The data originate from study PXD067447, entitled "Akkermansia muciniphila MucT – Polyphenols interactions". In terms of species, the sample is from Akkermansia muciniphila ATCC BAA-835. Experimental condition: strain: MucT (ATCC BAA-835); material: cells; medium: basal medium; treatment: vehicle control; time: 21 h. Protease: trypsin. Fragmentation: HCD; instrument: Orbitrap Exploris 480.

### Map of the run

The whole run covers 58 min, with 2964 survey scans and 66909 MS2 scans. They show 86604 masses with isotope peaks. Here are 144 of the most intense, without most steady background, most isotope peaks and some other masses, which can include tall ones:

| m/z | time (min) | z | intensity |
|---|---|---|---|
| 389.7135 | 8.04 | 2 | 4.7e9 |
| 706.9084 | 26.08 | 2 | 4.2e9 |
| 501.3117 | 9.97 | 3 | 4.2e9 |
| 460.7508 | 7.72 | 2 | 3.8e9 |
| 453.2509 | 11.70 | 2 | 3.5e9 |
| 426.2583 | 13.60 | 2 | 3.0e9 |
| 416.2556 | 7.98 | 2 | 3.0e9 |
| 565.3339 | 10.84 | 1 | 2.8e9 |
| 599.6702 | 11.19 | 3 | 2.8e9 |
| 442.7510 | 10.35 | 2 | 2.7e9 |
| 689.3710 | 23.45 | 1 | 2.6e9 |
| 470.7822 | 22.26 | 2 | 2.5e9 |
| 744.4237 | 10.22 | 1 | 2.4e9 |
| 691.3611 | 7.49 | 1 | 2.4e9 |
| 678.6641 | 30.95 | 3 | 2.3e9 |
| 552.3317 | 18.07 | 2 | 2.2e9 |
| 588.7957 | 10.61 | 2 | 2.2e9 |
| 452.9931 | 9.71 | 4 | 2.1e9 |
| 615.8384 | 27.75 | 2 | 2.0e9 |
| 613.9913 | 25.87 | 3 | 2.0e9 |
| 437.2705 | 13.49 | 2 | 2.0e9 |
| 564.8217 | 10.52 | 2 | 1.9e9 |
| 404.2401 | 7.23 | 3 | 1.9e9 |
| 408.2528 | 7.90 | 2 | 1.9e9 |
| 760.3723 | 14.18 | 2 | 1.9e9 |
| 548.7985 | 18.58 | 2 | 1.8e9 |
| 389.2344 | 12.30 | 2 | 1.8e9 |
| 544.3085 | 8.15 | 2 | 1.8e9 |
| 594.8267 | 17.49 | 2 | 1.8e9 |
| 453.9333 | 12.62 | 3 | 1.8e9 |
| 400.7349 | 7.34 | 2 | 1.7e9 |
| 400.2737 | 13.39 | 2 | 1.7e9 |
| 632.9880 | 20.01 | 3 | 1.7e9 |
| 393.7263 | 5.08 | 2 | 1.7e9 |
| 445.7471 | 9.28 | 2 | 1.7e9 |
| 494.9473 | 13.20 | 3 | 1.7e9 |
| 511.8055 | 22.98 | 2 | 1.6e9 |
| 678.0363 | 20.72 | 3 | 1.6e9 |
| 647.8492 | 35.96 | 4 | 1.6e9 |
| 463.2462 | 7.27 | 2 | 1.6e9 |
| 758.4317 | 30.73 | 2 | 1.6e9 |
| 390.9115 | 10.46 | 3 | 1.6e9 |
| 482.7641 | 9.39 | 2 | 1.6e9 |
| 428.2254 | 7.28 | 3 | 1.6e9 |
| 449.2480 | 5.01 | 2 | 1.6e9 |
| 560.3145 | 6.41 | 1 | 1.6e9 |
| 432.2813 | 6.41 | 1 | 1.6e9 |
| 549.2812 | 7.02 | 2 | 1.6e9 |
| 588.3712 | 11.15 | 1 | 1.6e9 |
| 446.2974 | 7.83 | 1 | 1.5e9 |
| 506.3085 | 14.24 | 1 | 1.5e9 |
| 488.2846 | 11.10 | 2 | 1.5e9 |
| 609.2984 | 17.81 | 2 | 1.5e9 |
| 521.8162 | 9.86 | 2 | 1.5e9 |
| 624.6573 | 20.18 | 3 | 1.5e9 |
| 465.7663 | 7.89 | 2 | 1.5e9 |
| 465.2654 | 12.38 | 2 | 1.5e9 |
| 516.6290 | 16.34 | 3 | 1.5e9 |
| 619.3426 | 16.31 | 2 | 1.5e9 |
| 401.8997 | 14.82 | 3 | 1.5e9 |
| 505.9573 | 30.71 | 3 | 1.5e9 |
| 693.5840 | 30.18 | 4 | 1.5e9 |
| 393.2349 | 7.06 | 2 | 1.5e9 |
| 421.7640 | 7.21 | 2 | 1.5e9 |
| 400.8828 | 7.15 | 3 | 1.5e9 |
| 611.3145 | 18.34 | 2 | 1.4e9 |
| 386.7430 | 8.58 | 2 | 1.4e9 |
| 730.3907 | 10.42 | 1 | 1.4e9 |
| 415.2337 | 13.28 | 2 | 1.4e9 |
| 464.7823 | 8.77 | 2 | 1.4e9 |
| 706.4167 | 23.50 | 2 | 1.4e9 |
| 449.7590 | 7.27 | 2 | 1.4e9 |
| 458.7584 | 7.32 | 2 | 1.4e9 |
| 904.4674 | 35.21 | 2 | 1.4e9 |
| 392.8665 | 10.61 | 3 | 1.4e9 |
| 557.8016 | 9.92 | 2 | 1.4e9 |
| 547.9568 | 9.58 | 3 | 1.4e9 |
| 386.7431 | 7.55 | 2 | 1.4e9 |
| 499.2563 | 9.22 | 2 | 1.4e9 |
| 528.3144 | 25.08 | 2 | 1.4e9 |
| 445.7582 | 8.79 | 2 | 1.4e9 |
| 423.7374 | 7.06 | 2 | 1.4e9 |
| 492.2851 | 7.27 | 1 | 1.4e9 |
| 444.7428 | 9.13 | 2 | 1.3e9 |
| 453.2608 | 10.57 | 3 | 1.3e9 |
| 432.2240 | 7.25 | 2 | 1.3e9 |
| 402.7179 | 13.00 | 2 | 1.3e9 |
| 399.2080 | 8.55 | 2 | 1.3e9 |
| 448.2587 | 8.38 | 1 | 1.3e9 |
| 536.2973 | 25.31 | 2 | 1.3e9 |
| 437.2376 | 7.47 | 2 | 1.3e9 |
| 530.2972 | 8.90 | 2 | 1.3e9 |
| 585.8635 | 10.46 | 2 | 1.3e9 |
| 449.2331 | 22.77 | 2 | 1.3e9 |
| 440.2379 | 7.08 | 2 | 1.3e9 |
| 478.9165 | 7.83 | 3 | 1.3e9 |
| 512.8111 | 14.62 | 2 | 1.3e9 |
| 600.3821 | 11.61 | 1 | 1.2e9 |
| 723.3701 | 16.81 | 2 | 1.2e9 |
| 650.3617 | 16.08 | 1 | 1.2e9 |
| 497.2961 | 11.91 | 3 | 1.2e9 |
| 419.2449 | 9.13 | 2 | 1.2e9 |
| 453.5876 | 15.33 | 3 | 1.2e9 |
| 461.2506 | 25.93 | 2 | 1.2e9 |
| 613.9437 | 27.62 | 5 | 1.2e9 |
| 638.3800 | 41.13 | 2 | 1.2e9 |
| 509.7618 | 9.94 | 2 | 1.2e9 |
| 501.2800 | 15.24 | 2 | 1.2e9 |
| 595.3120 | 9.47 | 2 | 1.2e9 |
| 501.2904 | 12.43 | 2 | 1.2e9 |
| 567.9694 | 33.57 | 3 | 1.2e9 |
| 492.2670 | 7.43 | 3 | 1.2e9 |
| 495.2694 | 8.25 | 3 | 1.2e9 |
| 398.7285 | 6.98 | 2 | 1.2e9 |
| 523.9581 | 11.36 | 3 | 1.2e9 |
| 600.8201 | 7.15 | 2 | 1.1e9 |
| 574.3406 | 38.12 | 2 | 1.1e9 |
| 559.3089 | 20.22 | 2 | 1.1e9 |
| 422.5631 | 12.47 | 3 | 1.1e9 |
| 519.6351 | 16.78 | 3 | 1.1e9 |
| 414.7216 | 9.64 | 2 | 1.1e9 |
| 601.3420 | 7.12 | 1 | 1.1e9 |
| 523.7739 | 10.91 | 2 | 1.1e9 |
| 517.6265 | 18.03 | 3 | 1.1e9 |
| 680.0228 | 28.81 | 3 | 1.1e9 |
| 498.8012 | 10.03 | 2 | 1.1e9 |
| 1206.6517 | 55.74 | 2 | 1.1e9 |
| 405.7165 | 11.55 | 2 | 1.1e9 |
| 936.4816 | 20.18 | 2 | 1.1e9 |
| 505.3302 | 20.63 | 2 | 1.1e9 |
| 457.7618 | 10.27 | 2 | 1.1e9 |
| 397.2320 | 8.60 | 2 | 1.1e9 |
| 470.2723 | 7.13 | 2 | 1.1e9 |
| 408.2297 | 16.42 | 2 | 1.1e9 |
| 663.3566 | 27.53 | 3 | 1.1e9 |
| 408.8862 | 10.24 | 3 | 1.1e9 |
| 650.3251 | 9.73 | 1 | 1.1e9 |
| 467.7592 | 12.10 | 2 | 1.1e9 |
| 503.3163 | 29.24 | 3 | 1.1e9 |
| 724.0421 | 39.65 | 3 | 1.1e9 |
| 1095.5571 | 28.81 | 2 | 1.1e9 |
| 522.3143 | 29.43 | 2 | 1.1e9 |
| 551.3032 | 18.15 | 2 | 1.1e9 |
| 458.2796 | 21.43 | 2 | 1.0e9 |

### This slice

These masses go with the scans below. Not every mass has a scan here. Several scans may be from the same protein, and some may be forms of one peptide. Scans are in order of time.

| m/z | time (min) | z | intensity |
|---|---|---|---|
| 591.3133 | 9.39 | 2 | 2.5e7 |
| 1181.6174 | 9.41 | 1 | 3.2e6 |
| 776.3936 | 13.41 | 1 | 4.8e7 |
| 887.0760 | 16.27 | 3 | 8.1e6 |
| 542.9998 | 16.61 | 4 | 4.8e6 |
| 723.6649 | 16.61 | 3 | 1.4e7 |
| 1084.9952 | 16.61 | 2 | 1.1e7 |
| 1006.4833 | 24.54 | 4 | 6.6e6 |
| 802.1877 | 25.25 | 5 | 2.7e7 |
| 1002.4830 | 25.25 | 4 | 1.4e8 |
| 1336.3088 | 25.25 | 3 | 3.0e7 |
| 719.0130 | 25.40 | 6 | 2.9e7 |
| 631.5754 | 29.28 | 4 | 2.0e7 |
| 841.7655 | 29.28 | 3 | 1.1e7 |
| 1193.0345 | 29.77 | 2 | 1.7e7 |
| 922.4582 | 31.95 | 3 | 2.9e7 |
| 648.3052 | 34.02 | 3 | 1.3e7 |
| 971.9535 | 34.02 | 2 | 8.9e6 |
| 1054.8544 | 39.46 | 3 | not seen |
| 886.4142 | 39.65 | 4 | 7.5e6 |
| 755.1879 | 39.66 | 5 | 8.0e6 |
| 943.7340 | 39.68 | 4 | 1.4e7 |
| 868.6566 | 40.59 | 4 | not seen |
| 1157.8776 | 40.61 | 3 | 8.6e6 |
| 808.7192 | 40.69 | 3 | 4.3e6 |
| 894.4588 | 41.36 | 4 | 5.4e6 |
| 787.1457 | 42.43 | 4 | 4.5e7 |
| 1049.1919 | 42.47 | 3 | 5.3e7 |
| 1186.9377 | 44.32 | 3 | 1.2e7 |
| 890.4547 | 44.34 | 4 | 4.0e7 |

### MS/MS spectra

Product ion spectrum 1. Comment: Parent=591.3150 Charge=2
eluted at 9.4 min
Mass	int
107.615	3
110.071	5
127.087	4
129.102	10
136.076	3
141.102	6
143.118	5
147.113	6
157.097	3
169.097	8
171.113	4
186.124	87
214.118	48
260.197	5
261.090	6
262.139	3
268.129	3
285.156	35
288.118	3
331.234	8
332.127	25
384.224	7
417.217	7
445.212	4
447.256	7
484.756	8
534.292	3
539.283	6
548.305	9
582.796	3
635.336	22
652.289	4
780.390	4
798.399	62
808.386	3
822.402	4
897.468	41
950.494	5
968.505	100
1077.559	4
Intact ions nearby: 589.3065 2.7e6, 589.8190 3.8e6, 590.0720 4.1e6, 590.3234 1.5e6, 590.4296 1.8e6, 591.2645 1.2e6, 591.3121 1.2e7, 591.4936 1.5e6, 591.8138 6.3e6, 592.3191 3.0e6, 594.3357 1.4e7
Putative peptide: NVAVYSTGKDK (prob. 99%)
Protein: Prepilin-type N-terminal cleavage/methylation domain-containing protein (Amuc_0745, B2UQ46)
Peak annotations:
y(1) +K 147.113
y(2) +D 262.139
y(4) +GK 447.256
y(5) +T 548.305
y(6) +S 635.336
y(7) +Y 798.399
y(8) +V 897.468
y(9) +A 968.505
y(9)²⁺ 484.756
y(10)²⁺ +V 534.292
b(2) +NV 214.118
b(3) +A 285.156
b(4) +V 384.224
y(1)-H2O 129.102
y(7)-H2O 780.390
y(9)-H2O 950.494
b(3)-NH3 268.129
a(2) 186.124
p-NH3²⁺ 582.796
internal VA-CO 143.118
internal VA 171.113
Imm-Y 136.076

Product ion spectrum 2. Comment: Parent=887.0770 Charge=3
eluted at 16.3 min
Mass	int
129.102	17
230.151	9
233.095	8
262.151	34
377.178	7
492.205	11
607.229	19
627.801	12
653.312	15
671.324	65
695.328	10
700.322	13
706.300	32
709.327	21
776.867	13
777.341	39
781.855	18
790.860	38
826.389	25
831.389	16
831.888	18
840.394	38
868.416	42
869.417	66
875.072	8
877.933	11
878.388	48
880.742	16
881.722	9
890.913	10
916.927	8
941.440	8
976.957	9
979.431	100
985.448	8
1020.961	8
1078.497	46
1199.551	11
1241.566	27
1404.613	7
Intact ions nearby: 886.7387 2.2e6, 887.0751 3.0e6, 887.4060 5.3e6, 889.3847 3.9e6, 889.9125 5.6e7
Putative peptide: EMTKQAHKDGQYYVTTAVDDDSR via the M+1 peak (prob. 99%)
Protein: Prepilin-type N-terminal cleavage/methylation domain-containing protein (Amuc_0745, B2UQ46)
Peak annotations:
y(2) +SR 262.151
y(3) +D 377.178
y(4) +D 492.205
y(5) +D 607.229
y(6) +V 706.300
y(7) +A 777.341
y(8) +T 878.388
y(9) +T 979.431
y(10) +V 1078.497
y(11) +Y 1241.566
y(12) +Y 1404.613
y(16)²⁺ 916.927
y(17)²⁺ +H 985.448
y(18)²⁺ +A 1020.961
y(21)²⁺ +TKQ 1199.551
b(7) 826.389
b(11)²⁺ 627.801
b(12)²⁺ +Y 709.327
b(13)²⁺ +Y 790.860
b(14)²⁺ +V 840.394
b(15)²⁺ +T 890.913
b(16)²⁺ +T 941.440
b(17)²⁺ +A 976.957
b(6)-H2O 671.324
b(12)-H2O²⁺ 700.322
b(13)-H2O²⁺ 781.855
b(14)-H2O²⁺ 831.389
b(14)-NH3²⁺ 831.888
a(2) 233.095
p-H2O³⁺ 880.742
internal TK 230.151

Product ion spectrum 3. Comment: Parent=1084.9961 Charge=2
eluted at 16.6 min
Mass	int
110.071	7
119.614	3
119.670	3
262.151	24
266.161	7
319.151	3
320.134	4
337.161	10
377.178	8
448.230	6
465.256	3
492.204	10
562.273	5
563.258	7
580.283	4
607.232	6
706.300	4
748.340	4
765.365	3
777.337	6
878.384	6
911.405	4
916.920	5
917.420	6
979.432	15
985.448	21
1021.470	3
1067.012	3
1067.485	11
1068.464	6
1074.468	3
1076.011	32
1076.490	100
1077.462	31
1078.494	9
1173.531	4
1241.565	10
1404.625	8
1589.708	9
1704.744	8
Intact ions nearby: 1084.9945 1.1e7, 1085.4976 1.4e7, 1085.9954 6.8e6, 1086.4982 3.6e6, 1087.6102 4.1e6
Putative peptide: QAHKDGQYYVTTAVDDDSR (prob. 99%)
Protein: Prepilin-type N-terminal cleavage/methylation domain-containing protein (Amuc_0745, B2UQ46)
Peak annotations:
y(2) +SR 262.151
y(3) +D 377.178
y(4) +D 492.204
y(5) +D 607.232
y(6) +V 706.300
y(7) +A 777.337
y(8) +T 878.384
y(9) +T 979.432
y(10) +V 1078.494
y(11) +Y 1241.565
y(12) +Y 1404.625
y(14) +GQ 1589.708
y(15) +D 1704.744
y(16)²⁺ +K 916.920
y(17)²⁺ +H 985.448
b(3) +QAH 337.161
b(4) +K 465.256
b(5) +D 580.283
b(7) +GQ 765.365
b(3)-H2O 319.151
b(3)-NH3 320.134
b(4)-NH3 448.230
b(5)-H2O 562.273
b(5)-NH3 563.258
b(7)-NH3 748.340
b(8)-NH3 911.405
b(9)-NH3 1074.468
b(10)-NH3 1173.531
p-NH3²⁺ 1076.490
internal HK 266.161
Imm-H 110.071
y(16)²⁺ 13C 917.420

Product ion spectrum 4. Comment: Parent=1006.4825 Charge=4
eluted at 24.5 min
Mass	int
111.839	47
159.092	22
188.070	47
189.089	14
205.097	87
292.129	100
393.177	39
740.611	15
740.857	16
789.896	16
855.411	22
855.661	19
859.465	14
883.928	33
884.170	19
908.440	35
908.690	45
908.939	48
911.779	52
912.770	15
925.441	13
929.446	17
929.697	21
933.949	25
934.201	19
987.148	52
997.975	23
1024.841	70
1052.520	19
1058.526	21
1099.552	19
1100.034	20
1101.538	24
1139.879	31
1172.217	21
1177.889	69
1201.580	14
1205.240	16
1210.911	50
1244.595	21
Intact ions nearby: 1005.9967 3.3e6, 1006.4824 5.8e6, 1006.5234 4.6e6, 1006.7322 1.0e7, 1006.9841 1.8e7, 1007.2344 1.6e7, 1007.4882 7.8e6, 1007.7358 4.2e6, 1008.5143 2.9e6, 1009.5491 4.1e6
Putative peptide: M[Oxidation]VTKNVAVYSTGKDKQGSTADGHINNPELTEDNVTSW (prob. 90%)
Protein: Prepilin-type N-terminal cleavage/methylation domain-containing protein (Amuc_0745, B2UQ46)
Peak annotations:
y(1) +W 205.097
y(2) +S 292.129
y(3) +T 393.177
b(8) 859.465
b(21)²⁺ 1099.552
b(26)³⁺ 911.779
b(28)³⁺ +PE 987.148
b(29)³⁺ +L 1024.841
b(30)³⁺ +T 1058.526
b(31)³⁺ +E 1101.538
b(32)³⁺ +D 1139.879
b(33)³⁺ +N 1177.889
b(34)³⁺ +V 1210.911
b(35)³⁺ +T 1244.595
internal ST 189.089
Imm-W 159.092

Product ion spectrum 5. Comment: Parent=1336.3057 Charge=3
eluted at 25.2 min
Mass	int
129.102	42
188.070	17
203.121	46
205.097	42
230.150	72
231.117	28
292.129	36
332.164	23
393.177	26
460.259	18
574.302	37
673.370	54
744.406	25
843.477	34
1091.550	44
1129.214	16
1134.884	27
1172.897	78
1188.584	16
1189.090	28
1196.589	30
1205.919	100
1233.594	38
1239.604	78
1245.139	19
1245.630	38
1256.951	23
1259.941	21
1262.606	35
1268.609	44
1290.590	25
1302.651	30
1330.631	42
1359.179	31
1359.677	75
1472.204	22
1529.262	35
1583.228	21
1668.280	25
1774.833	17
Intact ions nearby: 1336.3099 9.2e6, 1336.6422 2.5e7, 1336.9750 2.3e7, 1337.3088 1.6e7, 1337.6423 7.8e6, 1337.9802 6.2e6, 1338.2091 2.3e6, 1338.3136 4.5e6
Compared with scan 4, this peptide measures about 16.01 Da lighter. The peaks in common include scan 4's y(1), y(2) and y(3). Moved by the same mass, divided by the ion's charge: that scan's b(8) to 843.477, b(21)²⁺ to 1091.550.
Putative peptide: MVTKNVAVYSTGKDKQGSTADGHINNPELTEDNVTSW (prob. 90%)
Protein: Prepilin-type N-terminal cleavage/methylation domain-containing protein (Amuc_0745, B2UQ46)
Peak annotations:
y(1) +W 205.097
y(2) +S 292.129
y(3) +T 393.177
y(11) 1290.590
b(2) +MV 231.117
b(3) +T 332.164
b(4) +K 460.259
b(5) +N 574.302
b(6) +V 673.370
b(7) +A 744.406
b(8) +V 843.477
b(21)²⁺ 1091.550
b(23)²⁺ +GH 1188.584
b(26)²⁺ +INN 1359.179
b(28)²⁺ +PE 1472.204
a(2) 203.121
p-NH3³⁺ 1330.631
b(23)²⁺ 13C 1189.090
b(26)²⁺ 13C 1359.677

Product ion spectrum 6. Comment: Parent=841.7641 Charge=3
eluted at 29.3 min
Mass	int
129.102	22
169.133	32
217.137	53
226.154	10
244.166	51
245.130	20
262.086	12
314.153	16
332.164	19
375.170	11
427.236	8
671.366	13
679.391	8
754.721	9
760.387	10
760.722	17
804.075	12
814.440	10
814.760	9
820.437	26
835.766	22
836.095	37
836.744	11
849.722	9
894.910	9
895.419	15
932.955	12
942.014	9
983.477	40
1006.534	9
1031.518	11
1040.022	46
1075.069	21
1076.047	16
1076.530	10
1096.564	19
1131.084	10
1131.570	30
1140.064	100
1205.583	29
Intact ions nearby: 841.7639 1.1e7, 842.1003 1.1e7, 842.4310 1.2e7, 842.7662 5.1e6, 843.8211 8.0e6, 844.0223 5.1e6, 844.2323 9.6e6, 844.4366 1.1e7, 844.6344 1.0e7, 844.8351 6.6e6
Putative peptide: IMSILTNYMDRADEDRKLNPK (prob. 90%)
Protein: Prepilin-type N-terminal cleavage/methylation domain-containing protein (Amuc_0745, B2UQ46)
Peak annotations:
y(2) +PK 244.166
y(11)²⁺ 671.366
y(15)²⁺ 932.955
y(16)²⁺ +T 983.477
y(17)²⁺ +L 1040.022
y(18)²⁺ +I 1096.564
y(19)²⁺ +S 1140.064
y(19)³⁺ 760.387
y(20)²⁺ +M 1205.583
b(2) +IM 245.130
b(3) +S 332.164
y(1)-H2O 129.102
y(2)-H2O 226.154
y(17)-NH3²⁺ 1031.518
y(19)-H2O²⁺ 1131.084
b(3)-H2O 314.153
b(4)-H2O 427.236
b(19)-H2O²⁺ 1131.570
a(2) 217.137
p-H2O³⁺ 835.766
p-NH3³⁺ 836.095
y(19)³⁺ 13C 760.722

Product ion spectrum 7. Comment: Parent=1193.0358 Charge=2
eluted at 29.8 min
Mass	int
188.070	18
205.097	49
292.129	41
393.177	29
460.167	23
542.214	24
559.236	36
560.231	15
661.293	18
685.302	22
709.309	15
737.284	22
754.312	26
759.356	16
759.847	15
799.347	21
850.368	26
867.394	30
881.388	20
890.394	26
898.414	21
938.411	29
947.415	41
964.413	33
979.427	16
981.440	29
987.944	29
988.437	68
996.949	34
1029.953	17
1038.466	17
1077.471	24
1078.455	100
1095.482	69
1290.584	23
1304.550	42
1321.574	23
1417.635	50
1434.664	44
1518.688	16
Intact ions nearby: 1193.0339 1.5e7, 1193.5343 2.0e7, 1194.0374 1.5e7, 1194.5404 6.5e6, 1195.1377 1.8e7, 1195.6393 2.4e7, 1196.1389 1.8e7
Relative to scan 5, this peptide measures about 1621.84 Da lighter. Shared peaks include that scan's y(1), y(2), y(3) and y(11). Shifted by that mass, divided by the ion's charge: that scan's b(28)²⁺ to 661.293 (b(13)²⁺ here).
Putative peptide: QGSTADGHINNPELTEDNVTSW (prob. 99%)
Protein: Prepilin-type N-terminal cleavage/methylation domain-containing protein (Amuc_0745, B2UQ46)
Peak annotations:
y(1) +W 205.097
y(2) +S 292.129
y(3) +T 393.177
y(11) 1290.584
b(6) 560.231
b(8) +GH 754.312
b(9) +I 867.394
b(10) +N 981.440
b(11) +N 1095.482
b(13) +PE 1321.574
b(13)²⁺ 661.293
b(14) +L 1434.664
b(17)²⁺ +TED 890.394
b(18)²⁺ +N 947.415
b(19)²⁺ +V 996.949
b(8)-NH3 737.284
b(10)-NH3 964.413
b(11)-H2O 1077.471
b(11)-NH3 1078.455
b(13)-NH3 1304.550
b(14)-NH3 1417.635
b(15)-H2O²⁺ 759.356
b(15)-NH3²⁺ 759.847
b(17)-H2O²⁺ 881.388
b(18)-H2O²⁺ 938.411
b(19)-H2O²⁺ 987.944
b(19)-NH3²⁺ 988.437
b(20)-H2O²⁺ 1038.466
internal TEDN 460.167
internal PELTED 685.302

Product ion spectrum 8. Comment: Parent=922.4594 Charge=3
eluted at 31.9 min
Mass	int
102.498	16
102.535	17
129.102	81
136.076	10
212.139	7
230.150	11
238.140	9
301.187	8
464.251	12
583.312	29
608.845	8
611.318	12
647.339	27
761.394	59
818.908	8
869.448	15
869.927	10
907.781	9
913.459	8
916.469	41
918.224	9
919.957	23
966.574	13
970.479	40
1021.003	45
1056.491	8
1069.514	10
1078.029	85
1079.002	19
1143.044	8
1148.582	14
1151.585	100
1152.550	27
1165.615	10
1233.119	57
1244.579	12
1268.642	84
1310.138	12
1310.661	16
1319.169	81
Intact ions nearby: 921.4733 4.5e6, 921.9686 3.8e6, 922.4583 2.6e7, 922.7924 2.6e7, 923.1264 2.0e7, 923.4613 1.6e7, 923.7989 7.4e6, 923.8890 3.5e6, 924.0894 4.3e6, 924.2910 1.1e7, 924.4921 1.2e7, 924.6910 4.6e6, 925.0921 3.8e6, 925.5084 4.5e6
Putative peptide: KTAYFNTTTTDVEGAPGLFFESRGR (prob. 99%)
Protein: Prepilin-type N-terminal cleavage/methylation domain-containing protein (Amuc_0745, B2UQ46)
Peak annotations:
y(4)²⁺ 238.140
y(10) 1165.615
y(10)²⁺ 583.312
y(12)²⁺ +GA 647.339
y(14)²⁺ +VE 761.394
y(15)²⁺ +D 818.908
y(17)²⁺ +TT 919.957
y(18)²⁺ +T 970.479
y(19)²⁺ +T 1021.003
y(20)²⁺ +N 1078.029
b(2) +KT 230.150
b(3) +A 301.187
b(4) +Y 464.251
b(5) +F 611.318
b(11) 1244.579
y(10)-NH3 1148.582
y(20)-NH3²⁺ 1069.514
y(21)-NH3²⁺ 1143.044
y(24)-H2O²⁺ 1310.138
b(2)-H2O 212.139
Imm-Y 136.076

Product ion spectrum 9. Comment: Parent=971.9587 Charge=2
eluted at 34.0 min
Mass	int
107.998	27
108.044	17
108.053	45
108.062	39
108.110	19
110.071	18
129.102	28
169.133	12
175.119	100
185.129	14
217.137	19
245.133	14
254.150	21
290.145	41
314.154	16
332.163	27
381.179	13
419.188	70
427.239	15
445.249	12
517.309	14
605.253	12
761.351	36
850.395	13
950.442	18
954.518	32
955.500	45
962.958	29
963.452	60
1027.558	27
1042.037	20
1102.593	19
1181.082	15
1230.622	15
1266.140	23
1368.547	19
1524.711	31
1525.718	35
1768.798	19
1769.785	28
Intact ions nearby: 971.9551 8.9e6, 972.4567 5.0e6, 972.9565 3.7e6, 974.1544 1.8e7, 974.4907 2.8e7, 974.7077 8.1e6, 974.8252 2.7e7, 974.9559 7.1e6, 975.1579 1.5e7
Putative peptide: IMSILTNYMDRADEDR (prob. 99%)
Protein: Prepilin-type N-terminal cleavage/methylation domain-containing protein (Amuc_0745, B2UQ46)
Peak annotations:
y(1) +R 175.119
y(2) +D 290.145
y(3) +E 419.188
y(5) +AD 605.253
y(6) +R 761.351
b(2) +IM 245.133
b(3) +S 332.163
b(4) +I 445.249
b(13) 1524.711
b(15) +ED 1768.798
y(11)-NH3 1368.547
b(3)-H2O 314.154
b(4)-H2O 427.239
a(2) 217.137
p-H2O²⁺ 962.958
p-NH3²⁺ 963.452
b(13) 13C 1525.718

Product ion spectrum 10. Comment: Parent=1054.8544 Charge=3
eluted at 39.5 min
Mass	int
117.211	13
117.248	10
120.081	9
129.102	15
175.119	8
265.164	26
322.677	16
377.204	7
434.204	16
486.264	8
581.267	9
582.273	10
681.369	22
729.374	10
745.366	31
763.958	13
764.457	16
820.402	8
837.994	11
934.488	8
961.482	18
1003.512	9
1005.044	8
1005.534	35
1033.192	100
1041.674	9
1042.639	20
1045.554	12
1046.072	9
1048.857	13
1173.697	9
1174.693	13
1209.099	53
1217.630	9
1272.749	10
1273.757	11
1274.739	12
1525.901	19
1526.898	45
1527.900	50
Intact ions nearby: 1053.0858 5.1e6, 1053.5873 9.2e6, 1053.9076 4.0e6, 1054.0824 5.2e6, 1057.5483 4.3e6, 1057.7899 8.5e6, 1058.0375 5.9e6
Putative peptide: GRVGLM[Oxidation]DPWESPYYIILNANPDDRTPR via the M+1 peak (prob. 60%); anything else (prob. 40%)
Protein: Prepilin-type N-terminal cleavage/methylation domain-containing protein (Amuc_0745, B2UQ46), if the peptide is right
Peak annotations:
y(1) +R 175.119
y(4)²⁺ +RTP 265.164
y(5)²⁺ +D 322.677
y(20)²⁺ 1209.099
b(7) 745.366
b(7)-CH4SO 681.369
p-CH4SO³⁺ 1033.192

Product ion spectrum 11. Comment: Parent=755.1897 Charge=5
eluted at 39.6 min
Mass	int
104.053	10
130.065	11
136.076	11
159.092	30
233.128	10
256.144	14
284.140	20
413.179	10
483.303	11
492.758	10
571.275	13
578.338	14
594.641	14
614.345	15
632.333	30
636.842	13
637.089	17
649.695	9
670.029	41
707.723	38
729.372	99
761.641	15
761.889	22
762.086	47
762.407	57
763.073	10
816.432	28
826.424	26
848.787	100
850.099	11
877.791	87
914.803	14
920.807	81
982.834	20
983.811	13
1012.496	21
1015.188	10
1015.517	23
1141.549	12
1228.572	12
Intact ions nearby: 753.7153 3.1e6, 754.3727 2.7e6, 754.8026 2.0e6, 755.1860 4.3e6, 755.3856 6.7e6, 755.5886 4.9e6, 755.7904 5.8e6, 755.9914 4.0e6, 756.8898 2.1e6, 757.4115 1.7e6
Putative peptide: GRVGLMDPWESPYYIILNANPDDRTPRVQVGSR (prob. 90%)
Protein: Prepilin-type N-terminal cleavage/methylation domain-containing protein (Amuc_0745, B2UQ46)
Peak annotations:
y(10)²⁺ 578.338
y(16)³⁺ 594.641
y(17)³⁺ +L 632.333
y(18)³⁺ +I 670.029
y(19)³⁺ +I 707.723
y(20)³⁺ +Y 762.086
y(21)³⁺ +Y 816.432
y(22)³⁺ +P 848.787
y(23)³⁺ +S 877.791
y(24)³⁺ +E 920.807
y(25)³⁺ +W 982.834
y(26)³⁺ +P 1015.188
b(5) 483.303
b(6) +M 614.345
b(7) +D 729.372
b(8) +P 826.424
b(9) +W 1012.496
b(10) +E 1141.549
b(10)²⁺ 571.275
b(11) +S 1228.572
internal PW-CO 256.144
internal PW 284.140
internal PWE 413.179
Imm-M 104.053
Imm-Y 136.076
Imm-W 159.092
y(26)³⁺ 13C 1015.517

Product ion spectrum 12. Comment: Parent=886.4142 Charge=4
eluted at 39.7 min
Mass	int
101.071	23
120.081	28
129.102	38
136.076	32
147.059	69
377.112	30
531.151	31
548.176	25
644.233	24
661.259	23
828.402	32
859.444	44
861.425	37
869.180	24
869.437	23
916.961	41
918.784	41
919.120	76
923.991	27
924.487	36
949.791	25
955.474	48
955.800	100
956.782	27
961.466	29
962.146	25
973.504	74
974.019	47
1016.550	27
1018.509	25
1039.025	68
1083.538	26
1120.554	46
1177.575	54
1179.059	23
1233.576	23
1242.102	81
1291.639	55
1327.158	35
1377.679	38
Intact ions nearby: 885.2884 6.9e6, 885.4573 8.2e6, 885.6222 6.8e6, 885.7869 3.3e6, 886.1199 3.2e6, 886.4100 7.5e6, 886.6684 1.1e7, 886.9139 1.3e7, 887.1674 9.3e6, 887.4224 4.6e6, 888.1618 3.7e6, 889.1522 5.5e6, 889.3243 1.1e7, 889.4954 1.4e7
Putative peptide: SDC[Propionamide]NGLQTAVENYMLDNGRVPVAWSSREMTK (prob. 40%); anything else (prob. 60%)
Protein: Prepilin-type N-terminal cleavage/methylation domain-containing protein (Amuc_0745, B2UQ46), if the peptide is right
Peak annotations:
y(11) 1291.639
y(15)²⁺ 859.444
y(16)²⁺ +D 916.961
y(17)²⁺ +L 973.504
y(18)²⁺ +M 1039.025
y(19)²⁺ +Y 1120.554
y(20)²⁺ +N 1177.575
y(21)²⁺ +E 1242.102
y(21)³⁺ 828.402
y(22)³⁺ +V 861.425
y(23)²⁺ +A 1327.158
y(24)²⁺ +T 1377.679
y(24)³⁺ 918.784
y(25)³⁺ +Q 961.466
b(3) +SDC[Propionamide] 377.112
b(5) +NG 548.176
b(6) +L 661.259
y(1)-H2O 129.102
y(21)-NH3²⁺ 1233.576
b(5)-NH3 531.151
b(6)-NH3 644.233
Imm-Q 101.071
Imm-Y 136.076
y(24)³⁺ 13C 919.120

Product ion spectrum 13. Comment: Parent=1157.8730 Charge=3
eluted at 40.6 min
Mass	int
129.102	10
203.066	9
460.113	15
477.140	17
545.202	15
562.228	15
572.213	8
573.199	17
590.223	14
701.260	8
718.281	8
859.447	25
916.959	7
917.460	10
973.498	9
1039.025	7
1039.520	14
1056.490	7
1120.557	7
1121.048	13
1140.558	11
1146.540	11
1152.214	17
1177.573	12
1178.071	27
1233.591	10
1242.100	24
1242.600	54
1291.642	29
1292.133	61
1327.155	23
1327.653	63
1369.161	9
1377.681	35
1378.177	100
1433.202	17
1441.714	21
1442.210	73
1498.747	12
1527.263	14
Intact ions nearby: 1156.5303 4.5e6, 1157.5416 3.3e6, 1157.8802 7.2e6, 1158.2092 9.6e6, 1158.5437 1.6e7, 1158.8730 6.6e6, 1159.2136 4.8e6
Putative peptide: SDCNGLQTAVENYMLDNGRVPVAWSSREMTK (prob. 90%)
Protein: Prepilin-type N-terminal cleavage/methylation domain-containing protein (Amuc_0745, B2UQ46)
Peak annotations:
y(11) 1291.642
y(15)²⁺ 859.447
y(16)²⁺ +D 916.959
y(17)²⁺ +L 973.498
y(18)²⁺ +M 1039.025
y(19)²⁺ +Y 1120.557
y(20)²⁺ +N 1177.573
y(21)²⁺ +E 1242.100
y(23)²⁺ +AV 1327.155
y(24)²⁺ +T 1377.681
y(25)²⁺ +Q 1441.714
b(2) +SD 203.066
b(5) +CNG 477.140
b(6) +L 590.223
b(7) +Q 718.281
y(1)-H2O 129.102
y(21)-NH3²⁺ 1233.591
y(24)-NH3²⁺ 1369.161
y(25)-NH3²⁺ 1433.202
b(5)-NH3 460.113
b(6)-H2O 572.213
b(6)-NH3 573.199
b(7)-NH3 701.260
a(6) 562.228
p-NH3³⁺ 1152.214
y(16)²⁺ 13C 917.460
y(18)²⁺ 13C 1039.520
y(19)²⁺ 13C 1121.048
y(20)²⁺ 13C 1178.071
y(21)²⁺ 13C 1242.600
y(23)²⁺ 13C 1327.653
y(24)²⁺ 13C 1378.177

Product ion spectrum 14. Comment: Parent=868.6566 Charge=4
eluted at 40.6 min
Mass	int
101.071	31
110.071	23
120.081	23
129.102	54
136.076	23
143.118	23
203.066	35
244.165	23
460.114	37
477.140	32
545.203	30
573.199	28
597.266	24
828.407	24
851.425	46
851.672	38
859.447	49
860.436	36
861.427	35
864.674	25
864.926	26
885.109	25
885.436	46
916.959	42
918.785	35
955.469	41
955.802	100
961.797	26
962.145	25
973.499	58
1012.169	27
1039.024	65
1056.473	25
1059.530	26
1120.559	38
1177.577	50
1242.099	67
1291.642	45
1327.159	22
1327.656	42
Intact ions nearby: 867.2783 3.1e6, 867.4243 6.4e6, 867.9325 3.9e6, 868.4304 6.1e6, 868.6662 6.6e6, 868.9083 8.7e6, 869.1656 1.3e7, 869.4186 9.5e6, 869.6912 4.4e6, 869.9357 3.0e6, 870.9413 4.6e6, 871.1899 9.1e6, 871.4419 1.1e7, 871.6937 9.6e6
The same neutral mass as scan 13, in a different charge state and at about the same time. The peaks in common include scan 13's y(15)²⁺, y(16)²⁺, y(17)²⁺, y(18)²⁺, y(19)²⁺, y(20)²⁺, y(21)²⁺ and y(23)²⁺.
Putative peptide: SDCNGLQTAVENYMLDNGRVPVAWSSREMTK (prob. 90%)
Protein: Prepilin-type N-terminal cleavage/methylation domain-containing protein (Amuc_0745, B2UQ46)
Peak annotations:
y(11) 1291.642
y(15)²⁺ 859.447
y(16)²⁺ +D 916.959
y(17)²⁺ +L 973.499
y(18)²⁺ +M 1039.024
y(19)²⁺ +Y 1120.559
y(20)²⁺ +N 1177.577
y(21)²⁺ +E 1242.099
y(21)³⁺ 828.407
y(22)³⁺ +V 861.427
y(23)²⁺ +A 1327.159
y(23)³⁺ 885.109
y(24)³⁺ +T 918.785
b(2) +SD 203.066
b(5) +CNG 477.140
y(1)-H2O 129.102
b(5)-NH3 460.114
b(6)-NH3 573.199
Imm-Q 101.071
Imm-Y 136.076
y(23)³⁺ 13C 885.436
y(23)²⁺ 13C 1327.656

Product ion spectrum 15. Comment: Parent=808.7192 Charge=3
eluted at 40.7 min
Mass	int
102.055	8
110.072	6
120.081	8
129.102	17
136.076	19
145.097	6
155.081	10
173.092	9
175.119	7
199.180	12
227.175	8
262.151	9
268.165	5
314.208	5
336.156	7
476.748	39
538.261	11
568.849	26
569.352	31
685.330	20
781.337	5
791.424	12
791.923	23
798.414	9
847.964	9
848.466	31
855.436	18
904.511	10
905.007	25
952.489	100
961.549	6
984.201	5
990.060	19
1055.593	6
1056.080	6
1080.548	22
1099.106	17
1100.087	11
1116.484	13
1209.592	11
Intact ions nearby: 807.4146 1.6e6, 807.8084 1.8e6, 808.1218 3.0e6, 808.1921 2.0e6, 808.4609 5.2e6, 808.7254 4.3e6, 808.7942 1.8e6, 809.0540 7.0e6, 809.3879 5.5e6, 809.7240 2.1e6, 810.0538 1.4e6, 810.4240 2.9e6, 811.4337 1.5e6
Putative peptide: TAYFNTTTTDVEGAPGLFFESR (prob. 99%)
Protein: Prepilin-type N-terminal cleavage/methylation domain-containing protein (Amuc_0745, B2UQ46)
Peak annotations:
y(1) +R 175.119
y(2) +S 262.151
y(4) +FE 538.261
y(5) +F 685.330
y(6) +L 798.414
y(7) +G 855.436
y(8) +P 952.489
y(8)²⁺ 476.748
y(10) +GA 1080.548
y(11) +E 1209.592
b(2) +TA 173.092
b(3) +Y 336.156
b(10) 1116.484
b(2)-H2O 155.081
a(2) 145.097
internal PGL 268.165
Imm-E 102.055
Imm-F 120.081
Imm-Y 136.076

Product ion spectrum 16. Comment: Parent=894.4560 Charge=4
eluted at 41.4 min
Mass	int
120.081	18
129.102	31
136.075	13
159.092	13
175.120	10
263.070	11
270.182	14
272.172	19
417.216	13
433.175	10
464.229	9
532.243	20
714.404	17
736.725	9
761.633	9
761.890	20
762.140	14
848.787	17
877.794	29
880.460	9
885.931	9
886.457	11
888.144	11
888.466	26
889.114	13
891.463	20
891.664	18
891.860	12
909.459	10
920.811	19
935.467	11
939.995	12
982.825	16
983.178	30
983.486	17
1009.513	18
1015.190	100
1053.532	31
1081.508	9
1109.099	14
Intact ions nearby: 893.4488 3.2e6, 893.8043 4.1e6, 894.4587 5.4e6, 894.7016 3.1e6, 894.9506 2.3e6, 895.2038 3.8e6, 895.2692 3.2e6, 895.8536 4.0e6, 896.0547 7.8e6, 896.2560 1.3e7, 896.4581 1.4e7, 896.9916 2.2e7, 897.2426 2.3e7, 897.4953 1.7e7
Compared with scan 11, this peptide measures about 197.12 Da lighter. The peaks in common include scan 11's y(22)³⁺, y(23)³⁺, y(24)³⁺, y(25)³⁺ and y(26)³⁺. Moved by the same mass: scan 11's b(7) to 532.243 (b(5) here).
Putative peptide: VGLM[Oxidation]DPWESPYYIILNANPDDRTPRVQVGSR (prob. 90%)
Protein: Prepilin-type N-terminal cleavage/methylation domain-containing protein (Amuc_0745, B2UQ46)
Peak annotations:
y(1) +R 175.120
y(16)²⁺ 891.463
y(22)³⁺ 848.787
y(23)³⁺ +S 877.794
y(24)³⁺ +E 920.811
y(25)³⁺ +W 982.825
y(26)³⁺ +P 1015.190
y(27)³⁺ +D 1053.532
b(3) +VGL 270.182
b(4) +M[Oxidation] 417.216
b(5) +D 532.243
a(2) 129.102
internal M[Oxidation]D 263.070
internal GLM[Oxidation]D 433.175
Imm-Y 136.075
Imm-W 159.092

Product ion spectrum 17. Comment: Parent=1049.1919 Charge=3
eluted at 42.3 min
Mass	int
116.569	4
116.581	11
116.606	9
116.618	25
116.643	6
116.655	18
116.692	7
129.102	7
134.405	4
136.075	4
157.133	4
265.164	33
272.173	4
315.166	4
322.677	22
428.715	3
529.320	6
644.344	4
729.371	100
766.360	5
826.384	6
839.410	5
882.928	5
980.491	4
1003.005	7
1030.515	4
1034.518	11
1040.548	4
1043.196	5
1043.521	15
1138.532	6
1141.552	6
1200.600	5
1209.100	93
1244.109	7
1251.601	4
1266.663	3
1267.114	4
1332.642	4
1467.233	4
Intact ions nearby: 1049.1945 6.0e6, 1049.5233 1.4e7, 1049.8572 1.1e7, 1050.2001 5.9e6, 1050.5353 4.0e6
Relative to scan 11, this peptide measures about 626.36 Da lighter. The peaks in common include that scan's b(7) and b(10). Moved by the same mass, divided by the ion's charge: scan 11's y(10)²⁺ to 265.164 (y(4)²⁺ here).
Putative peptide: GRVGLMDPWESPYYIILNANPDDRTPR (prob. 90%)
Protein: Prepilin-type N-terminal cleavage/methylation domain-containing protein (Amuc_0745, B2UQ46)
Peak annotations:
y(2) +PR 272.173
y(4) +RT 529.320
y(4)²⁺ 265.164
y(5) +D 644.344
y(5)²⁺ 322.677
y(7)²⁺ +PD 428.715
y(17)²⁺ 1003.005
y(20)²⁺ +PWE 1209.100
b(7) 729.371
b(10) +PWE 1141.552
b(14)²⁺ 826.384
b(15)²⁺ +I 882.928
b(22)²⁺ 1251.601
y(7)-NH3 839.410
y(10)-NH3 1138.532
y(20)-NH3²⁺ 1200.600
p-H2O³⁺ 1043.196
p-NH3³⁺ 1043.521
Imm-Y 136.075

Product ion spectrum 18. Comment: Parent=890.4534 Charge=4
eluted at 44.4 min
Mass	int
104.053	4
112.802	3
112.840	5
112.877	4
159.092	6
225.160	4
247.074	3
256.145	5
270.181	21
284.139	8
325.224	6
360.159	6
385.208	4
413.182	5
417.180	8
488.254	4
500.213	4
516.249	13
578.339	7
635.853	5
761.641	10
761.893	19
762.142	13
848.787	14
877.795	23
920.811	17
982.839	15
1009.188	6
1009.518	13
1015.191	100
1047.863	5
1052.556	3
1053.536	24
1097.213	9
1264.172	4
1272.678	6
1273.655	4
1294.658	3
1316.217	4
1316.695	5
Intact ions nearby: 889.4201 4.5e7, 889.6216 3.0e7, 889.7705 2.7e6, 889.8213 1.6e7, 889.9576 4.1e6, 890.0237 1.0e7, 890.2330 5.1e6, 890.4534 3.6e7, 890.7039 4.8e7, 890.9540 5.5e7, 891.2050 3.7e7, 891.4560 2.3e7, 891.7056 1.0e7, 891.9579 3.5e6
Compared with scan 16, this peptide measures about 16.01 Da lighter. Recurring here: scan 16's b(3), y(22)³⁺, y(23)³⁺, y(24)³⁺, y(25)³⁺, y(26)³⁺ and y(27)³⁺.
Putative peptide: VGLMDPWESPYYIILNANPDDRTPRVQVGSR (prob. 90%)
Protein: Prepilin-type N-terminal cleavage/methylation domain-containing protein (Amuc_0745, B2UQ46)
Peak annotations:
y(10)²⁺ 578.339
y(11)²⁺ +D 635.853
y(22)²⁺ 1272.678
y(22)³⁺ 848.787
y(23)³⁺ +S 877.795
y(24)³⁺ +E 920.811
y(25)³⁺ +W 982.839
y(26)³⁺ +P 1015.191
y(27)³⁺ +D 1053.536
y(28)³⁺ +M 1097.213
b(3) +VGL 270.181
b(5) +MD 516.249
b(27)³⁺ 1047.863
y(19)-NH3²⁺ 1052.556
y(22)-NH3²⁺ 1264.172
a(5) 488.254
internal MD 247.074
internal PW-CO 256.145
internal PW 284.139
internal LMD 360.159
internal PWE 413.182
internal GLMD 417.180
Imm-M 104.053
Imm-W 159.092

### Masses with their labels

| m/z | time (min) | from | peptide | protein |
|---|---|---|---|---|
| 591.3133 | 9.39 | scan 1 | NVAVYSTGKDK | Prepilin-type N-terminal cleavage/methylation domain-containing protein (B2UQ46) |
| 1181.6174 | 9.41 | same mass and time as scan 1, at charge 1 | NVAVYSTGKDK | Prepilin-type N-terminal cleavage/methylation domain-containing protein (B2UQ46) |
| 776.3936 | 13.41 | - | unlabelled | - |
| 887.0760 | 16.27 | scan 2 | EMTKQAHKDGQYYVTTAVDDDSR via the M+1 peak | Prepilin-type N-terminal cleavage/methylation domain-containing protein (B2UQ46) |
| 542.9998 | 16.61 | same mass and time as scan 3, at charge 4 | QAHKDGQYYVTTAVDDDSR | Prepilin-type N-terminal cleavage/methylation domain-containing protein (B2UQ46) |
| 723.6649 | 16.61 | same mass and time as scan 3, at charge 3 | QAHKDGQYYVTTAVDDDSR | Prepilin-type N-terminal cleavage/methylation domain-containing protein (B2UQ46) |
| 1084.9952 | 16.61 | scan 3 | QAHKDGQYYVTTAVDDDSR | Prepilin-type N-terminal cleavage/methylation domain-containing protein (B2UQ46) |
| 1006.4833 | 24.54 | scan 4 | M[Oxidation]VTKNVAVYSTGKDKQGSTADGHINNPELTEDNVTSW | Prepilin-type N-terminal cleavage/methylation domain-containing protein (B2UQ46) |
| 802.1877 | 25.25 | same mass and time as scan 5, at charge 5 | MVTKNVAVYSTGKDKQGSTADGHINNPELTEDNVTSW | Prepilin-type N-terminal cleavage/methylation domain-containing protein (B2UQ46) |
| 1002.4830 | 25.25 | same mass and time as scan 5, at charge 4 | MVTKNVAVYSTGKDKQGSTADGHINNPELTEDNVTSW | Prepilin-type N-terminal cleavage/methylation domain-containing protein (B2UQ46) |
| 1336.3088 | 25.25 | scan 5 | MVTKNVAVYSTGKDKQGSTADGHINNPELTEDNVTSW | Prepilin-type N-terminal cleavage/methylation domain-containing protein (B2UQ46) |
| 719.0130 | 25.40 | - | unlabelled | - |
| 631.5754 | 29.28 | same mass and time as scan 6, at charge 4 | IMSILTNYMDRADEDRKLNPK | Prepilin-type N-terminal cleavage/methylation domain-containing protein (B2UQ46) |
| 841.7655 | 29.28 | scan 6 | IMSILTNYMDRADEDRKLNPK | Prepilin-type N-terminal cleavage/methylation domain-containing protein (B2UQ46) |
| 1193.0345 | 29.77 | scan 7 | QGSTADGHINNPELTEDNVTSW | Prepilin-type N-terminal cleavage/methylation domain-containing protein (B2UQ46) |
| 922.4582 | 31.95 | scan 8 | KTAYFNTTTTDVEGAPGLFFESRGR | Prepilin-type N-terminal cleavage/methylation domain-containing protein (B2UQ46) |
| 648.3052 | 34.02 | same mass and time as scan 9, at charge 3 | IMSILTNYMDRADEDR | Prepilin-type N-terminal cleavage/methylation domain-containing protein (B2UQ46) |
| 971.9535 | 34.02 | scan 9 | IMSILTNYMDRADEDR | Prepilin-type N-terminal cleavage/methylation domain-containing protein (B2UQ46) |
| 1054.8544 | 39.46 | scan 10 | GRVGLM[Oxidation]DPWESPYYIILNANPDDRTPR via the M+1 peak (uncertain) | Prepilin-type N-terminal cleavage/methylation domain-containing protein (B2UQ46), if the peptide is right |
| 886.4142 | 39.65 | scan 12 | SDC[Propionamide]NGLQTAVENYMLDNGRVPVAWSSREMTK (only a guess) | Prepilin-type N-terminal cleavage/methylation domain-containing protein (B2UQ46), if the peptide is right |
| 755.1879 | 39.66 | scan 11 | GRVGLMDPWESPYYIILNANPDDRTPRVQVGSR | Prepilin-type N-terminal cleavage/methylation domain-containing protein (B2UQ46) |
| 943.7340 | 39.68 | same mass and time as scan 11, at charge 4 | GRVGLMDPWESPYYIILNANPDDRTPRVQVGSR | Prepilin-type N-terminal cleavage/methylation domain-containing protein (B2UQ46) |
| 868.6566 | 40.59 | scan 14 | SDCNGLQTAVENYMLDNGRVPVAWSSREMTK | Prepilin-type N-terminal cleavage/methylation domain-containing protein (B2UQ46) |
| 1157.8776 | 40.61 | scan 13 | SDCNGLQTAVENYMLDNGRVPVAWSSREMTK | Prepilin-type N-terminal cleavage/methylation domain-containing protein (B2UQ46) |
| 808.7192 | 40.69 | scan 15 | TAYFNTTTTDVEGAPGLFFESR | Prepilin-type N-terminal cleavage/methylation domain-containing protein (B2UQ46) |
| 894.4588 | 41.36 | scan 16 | VGLM[Oxidation]DPWESPYYIILNANPDDRTPRVQVGSR | Prepilin-type N-terminal cleavage/methylation domain-containing protein (B2UQ46) |
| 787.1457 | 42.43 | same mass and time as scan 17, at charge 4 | GRVGLMDPWESPYYIILNANPDDRTPR | Prepilin-type N-terminal cleavage/methylation domain-containing protein (B2UQ46) |
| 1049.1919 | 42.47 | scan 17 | GRVGLMDPWESPYYIILNANPDDRTPR | Prepilin-type N-terminal cleavage/methylation domain-containing protein (B2UQ46) |
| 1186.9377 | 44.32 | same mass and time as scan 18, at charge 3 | VGLMDPWESPYYIILNANPDDRTPRVQVGSR | Prepilin-type N-terminal cleavage/methylation domain-containing protein (B2UQ46) |
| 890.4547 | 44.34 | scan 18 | VGLMDPWESPYYIILNANPDDRTPRVQVGSR | Prepilin-type N-terminal cleavage/methylation domain-containing protein (B2UQ46) |

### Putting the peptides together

- Scans 1, 2, 3, 4, 5, 6, 7, 8, 9, 11, 13, 14, 15, 16, 17 and 18: 13 peptides of Prepilin-type N-terminal cleavage/methylation domain-containing protein (Amuc_0745, B2UQ46). These scans cover residues 50-213 of its 213 residues. Scans 10 and 12 may belong here too.